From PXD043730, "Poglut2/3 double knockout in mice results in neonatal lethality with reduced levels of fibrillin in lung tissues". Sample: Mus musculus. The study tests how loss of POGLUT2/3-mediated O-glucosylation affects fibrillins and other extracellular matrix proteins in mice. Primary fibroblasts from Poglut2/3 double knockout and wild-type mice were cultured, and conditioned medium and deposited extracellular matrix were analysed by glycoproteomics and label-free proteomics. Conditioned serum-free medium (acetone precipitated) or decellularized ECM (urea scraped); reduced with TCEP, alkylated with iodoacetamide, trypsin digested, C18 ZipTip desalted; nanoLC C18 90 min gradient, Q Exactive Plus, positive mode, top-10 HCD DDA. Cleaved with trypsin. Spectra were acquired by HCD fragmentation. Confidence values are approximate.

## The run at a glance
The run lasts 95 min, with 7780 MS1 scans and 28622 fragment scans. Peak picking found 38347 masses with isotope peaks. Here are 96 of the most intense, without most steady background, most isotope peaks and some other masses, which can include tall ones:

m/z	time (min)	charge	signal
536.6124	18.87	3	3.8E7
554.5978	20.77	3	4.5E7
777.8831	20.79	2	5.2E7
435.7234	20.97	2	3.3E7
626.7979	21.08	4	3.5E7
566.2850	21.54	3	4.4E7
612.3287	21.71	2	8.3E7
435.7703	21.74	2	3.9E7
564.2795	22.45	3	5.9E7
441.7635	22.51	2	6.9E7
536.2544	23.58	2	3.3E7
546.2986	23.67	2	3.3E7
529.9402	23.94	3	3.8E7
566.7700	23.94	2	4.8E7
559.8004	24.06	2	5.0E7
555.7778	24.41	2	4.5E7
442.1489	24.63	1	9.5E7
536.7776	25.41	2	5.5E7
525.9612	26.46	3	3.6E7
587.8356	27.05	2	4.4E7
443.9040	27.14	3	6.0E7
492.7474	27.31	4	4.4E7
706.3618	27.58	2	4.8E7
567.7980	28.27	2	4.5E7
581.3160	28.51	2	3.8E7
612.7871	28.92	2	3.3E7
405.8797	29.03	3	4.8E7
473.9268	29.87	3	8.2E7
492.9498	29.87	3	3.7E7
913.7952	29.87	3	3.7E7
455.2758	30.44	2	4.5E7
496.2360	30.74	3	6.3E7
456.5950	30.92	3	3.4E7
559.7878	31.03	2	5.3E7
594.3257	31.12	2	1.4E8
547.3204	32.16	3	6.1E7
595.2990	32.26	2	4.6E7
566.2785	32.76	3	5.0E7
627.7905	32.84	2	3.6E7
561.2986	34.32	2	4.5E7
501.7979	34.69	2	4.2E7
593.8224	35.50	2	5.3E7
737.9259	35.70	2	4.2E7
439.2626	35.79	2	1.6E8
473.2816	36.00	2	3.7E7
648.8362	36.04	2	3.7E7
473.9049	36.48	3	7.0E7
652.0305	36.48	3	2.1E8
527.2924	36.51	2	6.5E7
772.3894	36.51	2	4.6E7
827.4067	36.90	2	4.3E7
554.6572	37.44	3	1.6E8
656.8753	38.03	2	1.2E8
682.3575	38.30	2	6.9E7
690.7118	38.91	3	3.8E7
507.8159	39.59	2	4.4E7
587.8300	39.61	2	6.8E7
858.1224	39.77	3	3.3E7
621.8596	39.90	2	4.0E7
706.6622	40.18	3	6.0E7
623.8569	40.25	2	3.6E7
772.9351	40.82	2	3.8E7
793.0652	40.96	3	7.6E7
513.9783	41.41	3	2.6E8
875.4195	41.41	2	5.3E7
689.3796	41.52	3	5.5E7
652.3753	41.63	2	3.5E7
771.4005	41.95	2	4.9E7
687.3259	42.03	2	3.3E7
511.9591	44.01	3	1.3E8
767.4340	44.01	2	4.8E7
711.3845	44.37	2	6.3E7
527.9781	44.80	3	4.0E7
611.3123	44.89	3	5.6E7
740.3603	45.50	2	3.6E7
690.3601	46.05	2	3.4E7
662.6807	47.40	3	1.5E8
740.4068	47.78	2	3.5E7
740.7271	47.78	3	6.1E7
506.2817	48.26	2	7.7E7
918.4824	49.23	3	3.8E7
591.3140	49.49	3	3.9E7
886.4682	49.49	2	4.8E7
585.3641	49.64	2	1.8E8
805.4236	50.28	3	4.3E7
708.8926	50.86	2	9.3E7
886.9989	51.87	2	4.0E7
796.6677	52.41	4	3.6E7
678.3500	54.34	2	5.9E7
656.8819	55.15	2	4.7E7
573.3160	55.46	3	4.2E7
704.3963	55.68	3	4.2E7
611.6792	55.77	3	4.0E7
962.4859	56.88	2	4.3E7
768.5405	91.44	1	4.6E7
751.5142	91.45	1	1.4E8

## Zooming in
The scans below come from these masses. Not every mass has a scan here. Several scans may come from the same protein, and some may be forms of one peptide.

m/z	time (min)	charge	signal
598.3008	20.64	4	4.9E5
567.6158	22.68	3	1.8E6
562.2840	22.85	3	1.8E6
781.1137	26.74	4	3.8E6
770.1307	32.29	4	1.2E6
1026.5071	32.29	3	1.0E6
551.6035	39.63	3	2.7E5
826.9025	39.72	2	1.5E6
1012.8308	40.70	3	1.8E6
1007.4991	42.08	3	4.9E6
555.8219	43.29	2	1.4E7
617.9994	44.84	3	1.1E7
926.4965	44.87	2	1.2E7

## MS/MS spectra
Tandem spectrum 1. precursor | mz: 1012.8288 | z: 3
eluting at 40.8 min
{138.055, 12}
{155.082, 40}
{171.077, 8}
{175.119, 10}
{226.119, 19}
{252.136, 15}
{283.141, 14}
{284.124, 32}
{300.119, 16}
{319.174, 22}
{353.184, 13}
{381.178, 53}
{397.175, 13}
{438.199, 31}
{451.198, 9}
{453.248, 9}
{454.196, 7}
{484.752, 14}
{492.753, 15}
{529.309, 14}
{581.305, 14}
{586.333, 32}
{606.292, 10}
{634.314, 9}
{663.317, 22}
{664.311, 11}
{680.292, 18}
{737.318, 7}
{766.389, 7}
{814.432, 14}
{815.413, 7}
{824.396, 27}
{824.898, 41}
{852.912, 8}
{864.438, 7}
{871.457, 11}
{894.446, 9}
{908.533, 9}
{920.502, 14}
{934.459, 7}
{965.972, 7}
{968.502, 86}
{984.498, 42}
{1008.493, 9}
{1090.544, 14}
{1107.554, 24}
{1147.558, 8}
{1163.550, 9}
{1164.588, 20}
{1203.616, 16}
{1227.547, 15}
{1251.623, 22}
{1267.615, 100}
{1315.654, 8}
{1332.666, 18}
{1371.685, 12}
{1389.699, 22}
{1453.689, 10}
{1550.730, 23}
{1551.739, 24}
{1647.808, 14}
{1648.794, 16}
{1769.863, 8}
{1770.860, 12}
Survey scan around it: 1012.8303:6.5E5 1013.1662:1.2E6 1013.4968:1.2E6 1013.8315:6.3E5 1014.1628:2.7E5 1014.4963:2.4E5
Annotated peaks:
- b2, 155.08
- internal P(ox)G, 171.08
- y1, 175.12
- internal PQ, 226.12
- internal GPP, 252.14
- b3, 283.14
- internal PGE, 284.12
- internal GEP(ox), 300.12
- y3, 319.17
- internal PPGE, 381.18
- internal PGEP(ox), 397.18
- internal PGEPG, 438.20
- b5, 453.25
- internal PGEP(ox)G, 454.20
- y10++, 492.75
- y5, 529.31
- b6, 581.31
- y6, 586.33
- y13++, 634.31
- b8, 766.39
- y8, 814.43
- y17++, 824.40
- y17++ 13C, 824.90
- y18++, 852.91
- y9, 871.46
- b9, 894.45
- y10, 984.50
- b11, 1008.49
- b12-NH3, 1090.54
- b12, 1107.55
- b13-NH3, 1147.56
- b13, 1164.59
- y13, 1267.62
- b15-NH3, 1315.65
- b15, 1332.67
- b16-H2O, 1371.69
- b16, 1389.70
- y15, 1453.69
- y16, 1550.73
- y16 13C, 1551.74
- y17, 1647.81
- b20, 1769.86
- b20 13C, 1770.86
Match: GPQGLQGQQGGVGPAGPPGEPGEP(ox)GPMGPIGSR (toss-up, 45%); GPQGLQGQQGGVGPAGPPGEPGEPGPM(ox)GPIGSR (long shot, 25%); GPQGLQGQQGGVGPAGPPGEP(ox)GEPGPMGPIGSR (long shot, 25%)
The fragments leave the site open.
From: Collagen alpha-2(V) chain (Col5a2, Q3U962)

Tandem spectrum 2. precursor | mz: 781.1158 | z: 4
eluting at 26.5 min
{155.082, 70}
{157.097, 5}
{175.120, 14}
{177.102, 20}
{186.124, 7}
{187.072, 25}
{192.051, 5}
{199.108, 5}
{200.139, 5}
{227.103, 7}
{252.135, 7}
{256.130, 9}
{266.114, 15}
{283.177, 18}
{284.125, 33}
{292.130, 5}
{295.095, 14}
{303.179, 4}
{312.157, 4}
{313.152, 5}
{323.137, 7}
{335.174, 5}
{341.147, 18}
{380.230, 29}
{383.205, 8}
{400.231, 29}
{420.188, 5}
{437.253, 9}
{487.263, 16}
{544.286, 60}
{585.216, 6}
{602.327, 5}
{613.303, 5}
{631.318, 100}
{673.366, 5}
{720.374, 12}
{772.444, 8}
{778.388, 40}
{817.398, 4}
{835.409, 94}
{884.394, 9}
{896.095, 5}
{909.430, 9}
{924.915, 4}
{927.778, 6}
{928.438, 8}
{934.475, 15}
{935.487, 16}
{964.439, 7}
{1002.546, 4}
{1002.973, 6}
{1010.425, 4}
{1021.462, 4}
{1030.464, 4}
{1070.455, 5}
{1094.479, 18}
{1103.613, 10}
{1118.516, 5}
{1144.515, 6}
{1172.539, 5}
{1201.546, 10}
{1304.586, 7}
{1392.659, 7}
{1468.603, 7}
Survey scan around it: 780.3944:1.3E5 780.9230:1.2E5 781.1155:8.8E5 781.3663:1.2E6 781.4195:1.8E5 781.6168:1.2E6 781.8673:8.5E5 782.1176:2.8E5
Annotated peaks:
- b2, 155.08
- internal VG, 157.10
- y1, 175.12
- internal GK, 186.12
- internal EG, 187.07
- internal PE-CO, 199.11
- internal PE, 227.10
- internal GPP, 252.14
- a3, 256.13
- b3-H2O, 266.11
- internal PGK, 283.18
- b3, 284.13
- internal GFS, 292.13
- y3, 303.18
- a4, 313.15
- b4-H2O, 323.14
- b4, 341.15
- internal PPGK, 380.23
- y4-NH3, 383.21
- y4, 400.23
- b5-H2O, 420.19
- internal PGKPG, 437.25
- y5, 487.26
- y6, 544.29
- internal PGEDGE, 585.22
- y7-H2O, 613.30
- y7, 631.32
- b8, 720.37
- y8, 778.39
- y9-H2O, 817.40
- y9, 835.41
- y19++, 909.43
- y29+++, 927.78
- y10, 934.48
- b22-NH3++, 1021.46
- b23++, 1094.48
- b12, 1118.52
- y24-NH3++, 1144.52
- b25++, 1172.54
- y25++, 1201.55
- b14, 1304.59
- y15, 1392.66
Match: GPEGPPGKPGEDGEPGRN(deam)GNTGEVGFSGSPGAR (likely, 75%); GPEGPPGKPGEDGEPGRNGN(deam)TGEVGFSGSPGAR (long shot, 10%); GPEGPPGKPGEDGEPGR(cit)NGNTGEVGFSGSPGAR (long shot, 5%)
The fragments leave the site open.
From: Collagen alpha-2(V) chain (Col5a2, Q3U962)

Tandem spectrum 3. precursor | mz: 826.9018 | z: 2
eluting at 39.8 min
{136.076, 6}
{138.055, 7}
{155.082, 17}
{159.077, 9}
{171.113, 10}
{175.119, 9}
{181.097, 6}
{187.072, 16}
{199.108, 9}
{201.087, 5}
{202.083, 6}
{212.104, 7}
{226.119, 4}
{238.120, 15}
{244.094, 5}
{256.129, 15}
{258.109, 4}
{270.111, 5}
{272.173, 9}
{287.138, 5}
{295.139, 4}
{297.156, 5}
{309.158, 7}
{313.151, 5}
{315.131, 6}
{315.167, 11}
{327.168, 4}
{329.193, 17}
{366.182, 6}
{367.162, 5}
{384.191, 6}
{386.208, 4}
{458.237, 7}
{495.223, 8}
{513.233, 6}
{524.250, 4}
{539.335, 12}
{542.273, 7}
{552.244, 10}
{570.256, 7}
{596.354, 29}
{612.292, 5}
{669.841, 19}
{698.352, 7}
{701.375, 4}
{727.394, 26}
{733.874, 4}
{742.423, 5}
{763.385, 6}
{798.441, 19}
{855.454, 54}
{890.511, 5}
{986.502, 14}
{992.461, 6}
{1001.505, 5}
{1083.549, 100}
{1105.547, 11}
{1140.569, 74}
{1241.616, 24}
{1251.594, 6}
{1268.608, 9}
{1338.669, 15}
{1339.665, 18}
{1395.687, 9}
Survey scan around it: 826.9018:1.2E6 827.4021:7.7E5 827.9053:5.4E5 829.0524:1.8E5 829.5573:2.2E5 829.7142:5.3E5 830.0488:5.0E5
Annotated peaks:
- internal GP, 155.08
- a2, 159.08
- internal LG, 171.11
- y1, 175.12
- internal PT-H2O, 181.10
- b2, 187.07
- internal PT, 199.11
- internal EA, 201.09
- internal AGP, 226.12
- internal GPT-H2O, 238.12
- internal GPT, 256.13
- b3, 258.11
- y2, 272.17
- a4, 287.14
- internal GPTG, 313.15
- b4, 315.13
- internal AGPT, 327.17
- y3, 329.19
- b6-H2O, 495.22
- b6, 513.23
- y5, 539.34
- y11++, 542.27
- b7-H2O, 552.24
- b7, 570.26
- y6, 596.35
- y14++, 669.84
- y15++, 698.35
- y7, 727.39
- y16++, 733.87
- y8, 798.44
- y9, 855.45
- y10, 986.50
- y11, 1083.55
- y12, 1140.57
- y13, 1241.62
- y14, 1338.67
- y14 13C, 1339.67
- y15, 1395.69
Match: GEAGPTGPMGAMGPLGPR (near certain, 99%)
From: Collagen alpha-2(V) chain (Col5a2, Q3U962)

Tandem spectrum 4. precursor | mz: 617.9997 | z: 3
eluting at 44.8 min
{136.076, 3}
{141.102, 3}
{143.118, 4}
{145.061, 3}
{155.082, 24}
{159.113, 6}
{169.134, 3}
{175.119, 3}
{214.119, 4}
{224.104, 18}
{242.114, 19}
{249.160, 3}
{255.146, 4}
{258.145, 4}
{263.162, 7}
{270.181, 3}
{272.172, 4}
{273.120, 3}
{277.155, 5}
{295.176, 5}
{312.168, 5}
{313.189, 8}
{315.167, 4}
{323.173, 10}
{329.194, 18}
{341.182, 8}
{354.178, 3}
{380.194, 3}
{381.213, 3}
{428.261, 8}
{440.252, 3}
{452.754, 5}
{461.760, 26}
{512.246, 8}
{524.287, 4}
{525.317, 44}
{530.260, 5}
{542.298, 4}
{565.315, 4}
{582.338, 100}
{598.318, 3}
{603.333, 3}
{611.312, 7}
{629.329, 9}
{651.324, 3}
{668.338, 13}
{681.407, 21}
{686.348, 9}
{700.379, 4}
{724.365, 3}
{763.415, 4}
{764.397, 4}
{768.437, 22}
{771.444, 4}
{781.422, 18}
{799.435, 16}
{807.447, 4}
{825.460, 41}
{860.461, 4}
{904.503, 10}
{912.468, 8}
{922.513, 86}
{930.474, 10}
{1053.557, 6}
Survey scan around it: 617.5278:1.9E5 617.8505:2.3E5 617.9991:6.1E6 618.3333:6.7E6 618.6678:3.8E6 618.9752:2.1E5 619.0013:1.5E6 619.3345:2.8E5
Annotated peaks:
- b2, 145.06
- internal PG, 155.08
- y1, 175.12
- internal PGS-H2O, 224.10
- internal PGS, 242.11
- y2-NH3, 255.15
- b3, 258.15
- y5++, 263.16
- internal VGL, 270.18
- y2, 272.17
- internal GSQ, 273.12
- y3-NH3, 312.17
- b4, 315.17
- y3, 329.19
- internal PGSV, 341.18
- y4, 428.26
- y10-H2O++, 452.75
- y10++, 461.76
- b6-H2O, 512.25
- y5, 525.32
- b6, 530.26
- y6-NH3, 565.32
- y6, 582.34
- y13-H2O++, 603.33
- b7-H2O, 611.31
- b7, 629.33
- b8-H2O, 668.34
- y7, 681.41
- b8, 686.35
- y8, 768.44
- b9-H2O, 781.42
- b9, 799.44
- y9-H2O, 807.45
- y9, 825.46
- y10-H2O, 904.50
- b10-H2O, 912.47
- y10, 922.51
- b10, 930.47
- y11, 1053.56
Match: SGLGSQVGLMPGSVGPVGPR (near certain, 99%)
From: Collagen alpha-2(V) chain (Col5a2, Q3U962)

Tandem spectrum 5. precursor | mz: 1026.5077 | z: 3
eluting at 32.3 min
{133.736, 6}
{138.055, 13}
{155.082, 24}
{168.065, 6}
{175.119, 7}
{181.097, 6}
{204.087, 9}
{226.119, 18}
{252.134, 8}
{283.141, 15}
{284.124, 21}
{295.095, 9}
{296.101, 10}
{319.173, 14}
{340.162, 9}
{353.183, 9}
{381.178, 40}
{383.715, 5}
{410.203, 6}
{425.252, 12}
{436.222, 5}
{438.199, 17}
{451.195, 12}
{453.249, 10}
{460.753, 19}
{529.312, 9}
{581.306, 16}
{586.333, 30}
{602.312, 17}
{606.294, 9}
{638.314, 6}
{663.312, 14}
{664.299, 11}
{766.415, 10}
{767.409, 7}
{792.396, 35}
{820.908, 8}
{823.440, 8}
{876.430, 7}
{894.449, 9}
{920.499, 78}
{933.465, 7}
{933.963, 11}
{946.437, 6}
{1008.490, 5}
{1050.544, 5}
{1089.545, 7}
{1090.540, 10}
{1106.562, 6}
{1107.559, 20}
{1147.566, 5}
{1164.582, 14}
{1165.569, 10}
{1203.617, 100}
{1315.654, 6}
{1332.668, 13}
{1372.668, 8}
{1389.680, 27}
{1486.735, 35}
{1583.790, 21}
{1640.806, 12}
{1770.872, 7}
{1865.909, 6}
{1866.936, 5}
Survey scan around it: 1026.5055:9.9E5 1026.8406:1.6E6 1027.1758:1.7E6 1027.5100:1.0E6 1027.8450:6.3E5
Annotated peaks: nothing assigned
Match: no peptide assigned

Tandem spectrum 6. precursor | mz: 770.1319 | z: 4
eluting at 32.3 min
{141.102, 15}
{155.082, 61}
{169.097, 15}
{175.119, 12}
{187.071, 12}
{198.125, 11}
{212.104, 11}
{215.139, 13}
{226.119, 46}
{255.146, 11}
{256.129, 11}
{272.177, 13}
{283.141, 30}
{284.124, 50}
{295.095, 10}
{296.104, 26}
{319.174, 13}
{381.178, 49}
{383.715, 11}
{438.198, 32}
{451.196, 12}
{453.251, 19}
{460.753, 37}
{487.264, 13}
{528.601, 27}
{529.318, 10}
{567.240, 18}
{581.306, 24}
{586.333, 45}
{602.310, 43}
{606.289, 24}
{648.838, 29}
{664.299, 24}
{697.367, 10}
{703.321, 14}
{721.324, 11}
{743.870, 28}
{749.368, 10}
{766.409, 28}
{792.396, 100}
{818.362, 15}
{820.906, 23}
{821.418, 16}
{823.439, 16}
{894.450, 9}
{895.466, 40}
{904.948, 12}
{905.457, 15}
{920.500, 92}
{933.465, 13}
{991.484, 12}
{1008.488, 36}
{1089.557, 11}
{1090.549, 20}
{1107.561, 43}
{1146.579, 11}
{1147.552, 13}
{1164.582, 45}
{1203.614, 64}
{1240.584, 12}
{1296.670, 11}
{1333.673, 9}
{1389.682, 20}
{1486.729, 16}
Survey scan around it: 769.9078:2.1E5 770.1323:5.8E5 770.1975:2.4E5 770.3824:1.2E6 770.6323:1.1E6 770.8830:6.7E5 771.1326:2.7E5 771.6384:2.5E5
Annotated peaks: nothing assigned
Match: not identified

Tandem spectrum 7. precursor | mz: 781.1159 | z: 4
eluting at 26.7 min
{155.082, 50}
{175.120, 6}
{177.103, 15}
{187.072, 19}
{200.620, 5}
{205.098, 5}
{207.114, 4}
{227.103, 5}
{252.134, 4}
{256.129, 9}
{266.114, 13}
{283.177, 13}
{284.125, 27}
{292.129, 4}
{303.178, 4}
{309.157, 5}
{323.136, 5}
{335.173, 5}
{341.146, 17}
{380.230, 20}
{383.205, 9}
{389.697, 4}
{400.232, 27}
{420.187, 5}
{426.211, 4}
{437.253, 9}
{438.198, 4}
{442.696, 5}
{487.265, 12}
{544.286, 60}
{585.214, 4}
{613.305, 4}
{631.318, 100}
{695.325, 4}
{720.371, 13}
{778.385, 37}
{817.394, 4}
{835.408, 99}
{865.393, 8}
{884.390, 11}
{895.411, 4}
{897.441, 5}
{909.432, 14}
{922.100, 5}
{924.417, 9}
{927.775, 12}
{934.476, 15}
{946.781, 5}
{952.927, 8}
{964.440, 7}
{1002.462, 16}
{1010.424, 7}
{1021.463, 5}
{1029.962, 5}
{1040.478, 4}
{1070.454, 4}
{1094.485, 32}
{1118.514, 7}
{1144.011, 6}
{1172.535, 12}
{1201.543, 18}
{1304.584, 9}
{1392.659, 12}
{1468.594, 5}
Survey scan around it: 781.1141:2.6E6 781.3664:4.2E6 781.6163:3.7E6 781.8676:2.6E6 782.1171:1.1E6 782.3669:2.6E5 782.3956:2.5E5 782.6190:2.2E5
Annotated peaks:
- b2, 155.08
- y1, 175.12
- internal GF-CO, 177.10
- internal EG, 187.07
- y4++, 200.62
- internal GF, 205.10
- internal PE, 227.10
- internal GPP, 252.13
- a3, 256.13
- b3-H2O, 266.11
- internal PGK, 283.18
- b3, 284.13
- internal GFS, 292.13
- y3, 303.18
- internal GPPG, 309.16
- b4-H2O, 323.14
- b4, 341.15
- internal PPGK, 380.23
- y4-NH3, 383.21
- y8++, 389.70
- y4, 400.23
- b5-H2O, 420.19
- internal PGRN(deam), 426.21
- internal PGKPG, 437.25
- b5, 438.20
- y5, 487.27
- y6, 544.29
- internal PGEDGE, 585.21
- y7-H2O, 613.31
- y7, 631.32
- b8, 720.37
- y8, 778.39
- y9-H2O, 817.39
- y9, 835.41
- b18++, 865.39
- y28+++, 895.41
- y19++, 909.43
- y29+++, 927.78
- y10, 934.48
- y30+++, 946.78
- y21++, 1002.46
- b22++, 1029.96
- b23++, 1094.49
- b12, 1118.51
- b24++, 1144.01
- b25++, 1172.54
- y25++, 1201.54
- b14, 1304.58
- y15, 1392.66
Match: GPEGPPGKPGEDGEPGRN(deam)GNTGEVGFSGSPGAR (very likely, 95%)
From: Collagen alpha-2(V) chain (Col5a2, Q3U962)

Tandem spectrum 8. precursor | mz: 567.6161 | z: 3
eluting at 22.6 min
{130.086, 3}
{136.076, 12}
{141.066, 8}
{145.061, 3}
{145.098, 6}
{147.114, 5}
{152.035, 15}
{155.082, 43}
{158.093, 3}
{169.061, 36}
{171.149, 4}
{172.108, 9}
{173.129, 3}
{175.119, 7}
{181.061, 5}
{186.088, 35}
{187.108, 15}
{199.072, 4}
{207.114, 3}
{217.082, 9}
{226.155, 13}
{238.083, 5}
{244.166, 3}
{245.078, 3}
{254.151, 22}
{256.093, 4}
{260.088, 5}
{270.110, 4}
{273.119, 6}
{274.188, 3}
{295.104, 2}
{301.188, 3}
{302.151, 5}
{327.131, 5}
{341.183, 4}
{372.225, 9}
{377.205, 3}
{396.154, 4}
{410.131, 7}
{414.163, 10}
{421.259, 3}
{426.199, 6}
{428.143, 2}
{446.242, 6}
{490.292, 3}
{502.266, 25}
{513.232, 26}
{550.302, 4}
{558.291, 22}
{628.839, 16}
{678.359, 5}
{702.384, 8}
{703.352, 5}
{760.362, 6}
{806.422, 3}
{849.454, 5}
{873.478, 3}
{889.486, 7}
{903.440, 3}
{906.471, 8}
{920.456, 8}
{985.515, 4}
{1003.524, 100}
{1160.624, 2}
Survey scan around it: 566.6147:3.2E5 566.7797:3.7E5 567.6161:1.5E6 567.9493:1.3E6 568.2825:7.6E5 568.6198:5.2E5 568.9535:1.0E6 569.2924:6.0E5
Annotated peaks: nothing assigned
Match: not identified

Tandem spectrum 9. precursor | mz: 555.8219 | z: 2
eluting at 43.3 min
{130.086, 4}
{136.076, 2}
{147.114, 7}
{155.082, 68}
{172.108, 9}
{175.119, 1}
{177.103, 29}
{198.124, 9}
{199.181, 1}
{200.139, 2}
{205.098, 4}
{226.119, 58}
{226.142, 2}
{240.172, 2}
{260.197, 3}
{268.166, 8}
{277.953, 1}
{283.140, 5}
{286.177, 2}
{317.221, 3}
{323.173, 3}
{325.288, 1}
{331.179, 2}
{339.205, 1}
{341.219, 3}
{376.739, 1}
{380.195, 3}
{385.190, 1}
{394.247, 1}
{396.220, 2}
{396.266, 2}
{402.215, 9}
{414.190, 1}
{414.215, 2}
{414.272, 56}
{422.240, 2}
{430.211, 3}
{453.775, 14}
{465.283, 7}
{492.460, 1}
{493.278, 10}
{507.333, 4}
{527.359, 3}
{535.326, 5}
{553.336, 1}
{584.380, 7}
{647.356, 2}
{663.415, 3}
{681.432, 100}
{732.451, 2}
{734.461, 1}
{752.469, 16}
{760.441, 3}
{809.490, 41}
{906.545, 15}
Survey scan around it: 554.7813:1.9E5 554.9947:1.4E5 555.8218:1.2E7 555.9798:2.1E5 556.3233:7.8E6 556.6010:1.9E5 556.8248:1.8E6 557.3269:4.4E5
Annotated peaks:
- y1-NH3, 130.09
- y1, 147.11
- internal PG, 155.08
- a2, 177.10
- b2, 205.10
- internal PGA, 226.12
- y2, 260.20
- internal PGL, 268.17
- internal GAPG, 283.14
- y3, 317.22
- internal PGAP, 323.17
- internal APGL, 339.21
- y7++, 341.22
- y8++, 376.74
- internal PGAPG, 380.20
- a5, 402.22
- y4, 414.27
- internal PGLPG, 422.24
- b5, 430.21
- y10++, 453.78
- internal PGAPGL, 493.28
- y5, 527.36
- internal PGLPGL, 535.33
- y6, 584.38
- y7, 681.43
- y8, 752.47
- y9, 809.49
- y10, 906.55
Match: GFPGAPGLPGLK (near certain, 99%)
From: Collagen alpha-2(V) chain (Col5a2, Q3U962)

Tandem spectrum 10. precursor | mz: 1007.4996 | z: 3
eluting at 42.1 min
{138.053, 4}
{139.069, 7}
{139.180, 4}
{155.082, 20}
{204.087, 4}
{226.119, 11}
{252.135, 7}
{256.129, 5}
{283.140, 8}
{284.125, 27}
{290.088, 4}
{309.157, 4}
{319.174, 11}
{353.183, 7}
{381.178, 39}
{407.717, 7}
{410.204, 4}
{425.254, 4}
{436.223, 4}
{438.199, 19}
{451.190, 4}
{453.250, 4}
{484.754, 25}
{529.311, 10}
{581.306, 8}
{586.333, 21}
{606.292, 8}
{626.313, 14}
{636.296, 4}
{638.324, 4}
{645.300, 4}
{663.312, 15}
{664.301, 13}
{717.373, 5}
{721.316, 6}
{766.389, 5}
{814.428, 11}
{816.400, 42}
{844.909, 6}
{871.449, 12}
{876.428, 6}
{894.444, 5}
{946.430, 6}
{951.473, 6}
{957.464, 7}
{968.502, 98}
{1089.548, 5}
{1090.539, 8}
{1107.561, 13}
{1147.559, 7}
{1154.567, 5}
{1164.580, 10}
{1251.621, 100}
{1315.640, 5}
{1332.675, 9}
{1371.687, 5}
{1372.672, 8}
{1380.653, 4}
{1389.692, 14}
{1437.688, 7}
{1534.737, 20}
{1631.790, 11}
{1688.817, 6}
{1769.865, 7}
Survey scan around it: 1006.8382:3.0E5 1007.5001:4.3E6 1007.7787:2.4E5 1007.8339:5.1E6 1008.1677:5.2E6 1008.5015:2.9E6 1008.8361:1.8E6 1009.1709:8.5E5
Annotated peaks:
- b2, 155.08
- internal PQ, 226.12
- internal GPP, 252.14
- b3, 283.14
- internal PGE, 284.13
- internal GPPG, 309.16
- y3, 319.17
- internal PPGE, 381.18
- y8++, 407.72
- a5, 425.25
- internal PGEPG, 438.20
- b5, 453.25
- y10++, 484.75
- y5, 529.31
- b6, 581.31
- y6, 586.33
- y13++, 626.31
- b7, 638.32
- y7, 717.37
- b8, 766.39
- y8, 814.43
- y17++, 816.40
- y18++, 844.91
- y9, 871.45
- b9-H2O, 876.43
- b9, 894.44
- b10, 951.47
- y21++, 957.46
- y10, 968.50
- b12-H2O, 1089.55
- b12-NH3, 1090.54
- b12, 1107.56
- b13-NH3, 1147.56
- y12, 1154.57
- b13, 1164.58
- y13, 1251.62
- b15-NH3, 1315.64
- b15, 1332.68
- b16-H2O, 1371.69
- b16-NH3, 1372.67
- y14, 1380.65
- b16, 1389.69
- y15, 1437.69
- y16, 1534.74
- y17, 1631.79
- y18, 1688.82
- b20, 1769.87
Match: GPQGLQGQQGGVGPAGPPGEPGEPGPMGPIGSR (near certain, 99%)
From: Collagen alpha-2(V) chain (Col5a2, Q3U962)

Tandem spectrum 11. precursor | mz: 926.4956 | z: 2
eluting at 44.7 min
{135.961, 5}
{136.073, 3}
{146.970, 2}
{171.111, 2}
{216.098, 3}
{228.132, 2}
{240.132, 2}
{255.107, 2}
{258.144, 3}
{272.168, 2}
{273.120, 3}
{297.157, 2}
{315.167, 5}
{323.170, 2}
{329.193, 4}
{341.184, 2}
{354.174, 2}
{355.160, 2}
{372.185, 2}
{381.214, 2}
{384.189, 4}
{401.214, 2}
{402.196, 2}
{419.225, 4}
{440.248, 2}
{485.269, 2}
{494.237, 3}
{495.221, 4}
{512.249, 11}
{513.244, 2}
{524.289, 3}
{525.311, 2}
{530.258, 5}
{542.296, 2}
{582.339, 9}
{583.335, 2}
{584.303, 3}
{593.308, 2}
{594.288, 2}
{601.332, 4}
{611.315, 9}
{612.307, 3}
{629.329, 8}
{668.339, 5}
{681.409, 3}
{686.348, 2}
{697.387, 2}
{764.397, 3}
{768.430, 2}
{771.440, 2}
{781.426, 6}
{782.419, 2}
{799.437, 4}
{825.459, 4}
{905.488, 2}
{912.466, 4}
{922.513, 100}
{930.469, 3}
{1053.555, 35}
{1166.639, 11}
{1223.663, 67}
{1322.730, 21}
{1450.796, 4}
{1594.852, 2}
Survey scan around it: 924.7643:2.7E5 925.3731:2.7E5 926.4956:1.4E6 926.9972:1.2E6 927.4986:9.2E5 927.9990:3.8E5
The same neutral mass as scan 4, at another charge and at about the same time. Shared peaks include that scan's y3, y5, y6, y7, y8, y9, y10 and y11.
Annotated peaks:
- internal SQ, 216.10
- b3-H2O, 240.13
- b3, 258.14
- y2, 272.17
- internal GSQ, 273.12
- b4-H2O, 297.16
- b4, 315.17
- y3, 329.19
- internal PGSV, 341.18
- b5-H2O, 384.19
- b5, 402.20
- b6-H2O, 512.25
- y5, 525.31
- b6, 530.26
- y6, 582.34
- a7, 601.33
- b7-H2O, 611.32
- b7-NH3, 612.31
- b7, 629.33
- b8-H2O, 668.34
- y7, 681.41
- b8, 686.35
- y8, 768.43
- a9, 771.44
- b9-H2O, 781.43
- b9-NH3, 782.42
- b9, 799.44
- y9, 825.46
- y10-NH3, 905.49
- b10-H2O, 912.47
- y10, 922.51
- b10, 930.47
- y11, 1053.56
- y12, 1166.64
- y13, 1223.66
- y14, 1322.73
- y15, 1450.80
- y17, 1594.85
Match: SGLGSQVGLMPGSVGPVGPR (near certain, 99%)
From: Collagen alpha-2(V) chain (Col5a2, Q3U962)

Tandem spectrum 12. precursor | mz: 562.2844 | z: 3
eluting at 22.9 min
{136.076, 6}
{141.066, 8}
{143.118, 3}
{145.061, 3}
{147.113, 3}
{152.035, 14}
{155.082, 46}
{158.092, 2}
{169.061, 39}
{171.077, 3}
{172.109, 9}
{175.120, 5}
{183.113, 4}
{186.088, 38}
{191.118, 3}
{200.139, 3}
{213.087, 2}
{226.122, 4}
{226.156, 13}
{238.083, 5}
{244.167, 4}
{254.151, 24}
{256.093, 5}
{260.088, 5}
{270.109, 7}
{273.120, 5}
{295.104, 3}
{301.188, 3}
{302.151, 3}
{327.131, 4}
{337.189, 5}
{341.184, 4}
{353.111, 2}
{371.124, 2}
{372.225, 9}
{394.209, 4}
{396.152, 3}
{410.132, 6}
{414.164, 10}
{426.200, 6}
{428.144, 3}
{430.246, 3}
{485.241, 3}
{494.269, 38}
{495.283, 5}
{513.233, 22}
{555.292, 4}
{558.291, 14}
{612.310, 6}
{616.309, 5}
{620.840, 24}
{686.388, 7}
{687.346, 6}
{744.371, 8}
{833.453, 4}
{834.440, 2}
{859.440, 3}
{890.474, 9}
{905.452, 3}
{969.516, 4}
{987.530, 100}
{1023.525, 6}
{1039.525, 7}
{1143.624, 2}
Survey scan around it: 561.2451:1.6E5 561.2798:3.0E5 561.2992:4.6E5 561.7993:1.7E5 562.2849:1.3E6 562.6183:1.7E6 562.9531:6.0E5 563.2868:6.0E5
Annotated peaks:
- internal SG, 145.06
- y1, 147.11
- internal PG, 155.08
- a2, 158.09
- b2-NH3, 169.06
- b2, 186.09
- internal DP, 213.09
- internal AGP, 226.12
- y2-H2O, 226.16
- y2, 244.17
- internal PGV, 254.15
- b3-NH3, 256.09
- internal SGD, 260.09
- internal GDP, 270.11
- b3, 273.12
- y3, 301.19
- internal PGF, 302.15
- internal GDPG, 327.13
- y4, 372.23
- b5-NH3, 428.14
- internal PGFK, 430.25
- y10++, 494.27
- internal PGVPGF, 555.29
- y6, 558.29
- internal PGFKGE, 616.31
- y13++, 620.84
- y7, 686.39
- y8, 833.45
- y9, 890.47
- y10-H2O, 969.52
- y10, 987.53
- y12, 1143.62
Match: GQSGDPGVPGFKGEAGPK (near certain, 99%)
From: Collagen alpha-2(V) chain (Col5a2, Q3U962)

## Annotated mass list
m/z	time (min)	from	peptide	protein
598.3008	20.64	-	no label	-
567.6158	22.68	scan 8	no label	-
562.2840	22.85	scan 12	GQSGDPGVPGFKGEAGPK	Col5a2
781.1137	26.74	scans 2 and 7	GPEGPPGKPGEDGEPGRN(deam)GNTGEVGFSGSPGAR	Col5a2
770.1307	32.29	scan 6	no label	-
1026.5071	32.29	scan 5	no label	-
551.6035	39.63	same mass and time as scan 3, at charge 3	GEAGPTGPMGAMGPLGPR	Col5a2
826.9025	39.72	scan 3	GEAGPTGPMGAMGPLGPR	Col5a2
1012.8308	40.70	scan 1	GPQGLQGQQGGVGPAGPPGEPGEP(ox)GPMGPIGSR (site uncertain)	Col5a2
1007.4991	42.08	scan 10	GPQGLQGQQGGVGPAGPPGEPGEPGPMGPIGSR	Col5a2
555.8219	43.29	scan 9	GFPGAPGLPGLK	Col5a2
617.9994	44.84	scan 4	SGLGSQVGLMPGSVGPVGPR	Col5a2
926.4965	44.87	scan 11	SGLGSQVGLMPGSVGPVGPR	Col5a2

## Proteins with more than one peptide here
- Scans 1, 2, 3, 4, 7, 9, 10, 11 and 12: 6 peptides of Collagen alpha-2(V) chain (Col5a2, Q3U962). These scans cover residues 200-297, 319-336 and 463-480 of its 1497 residues.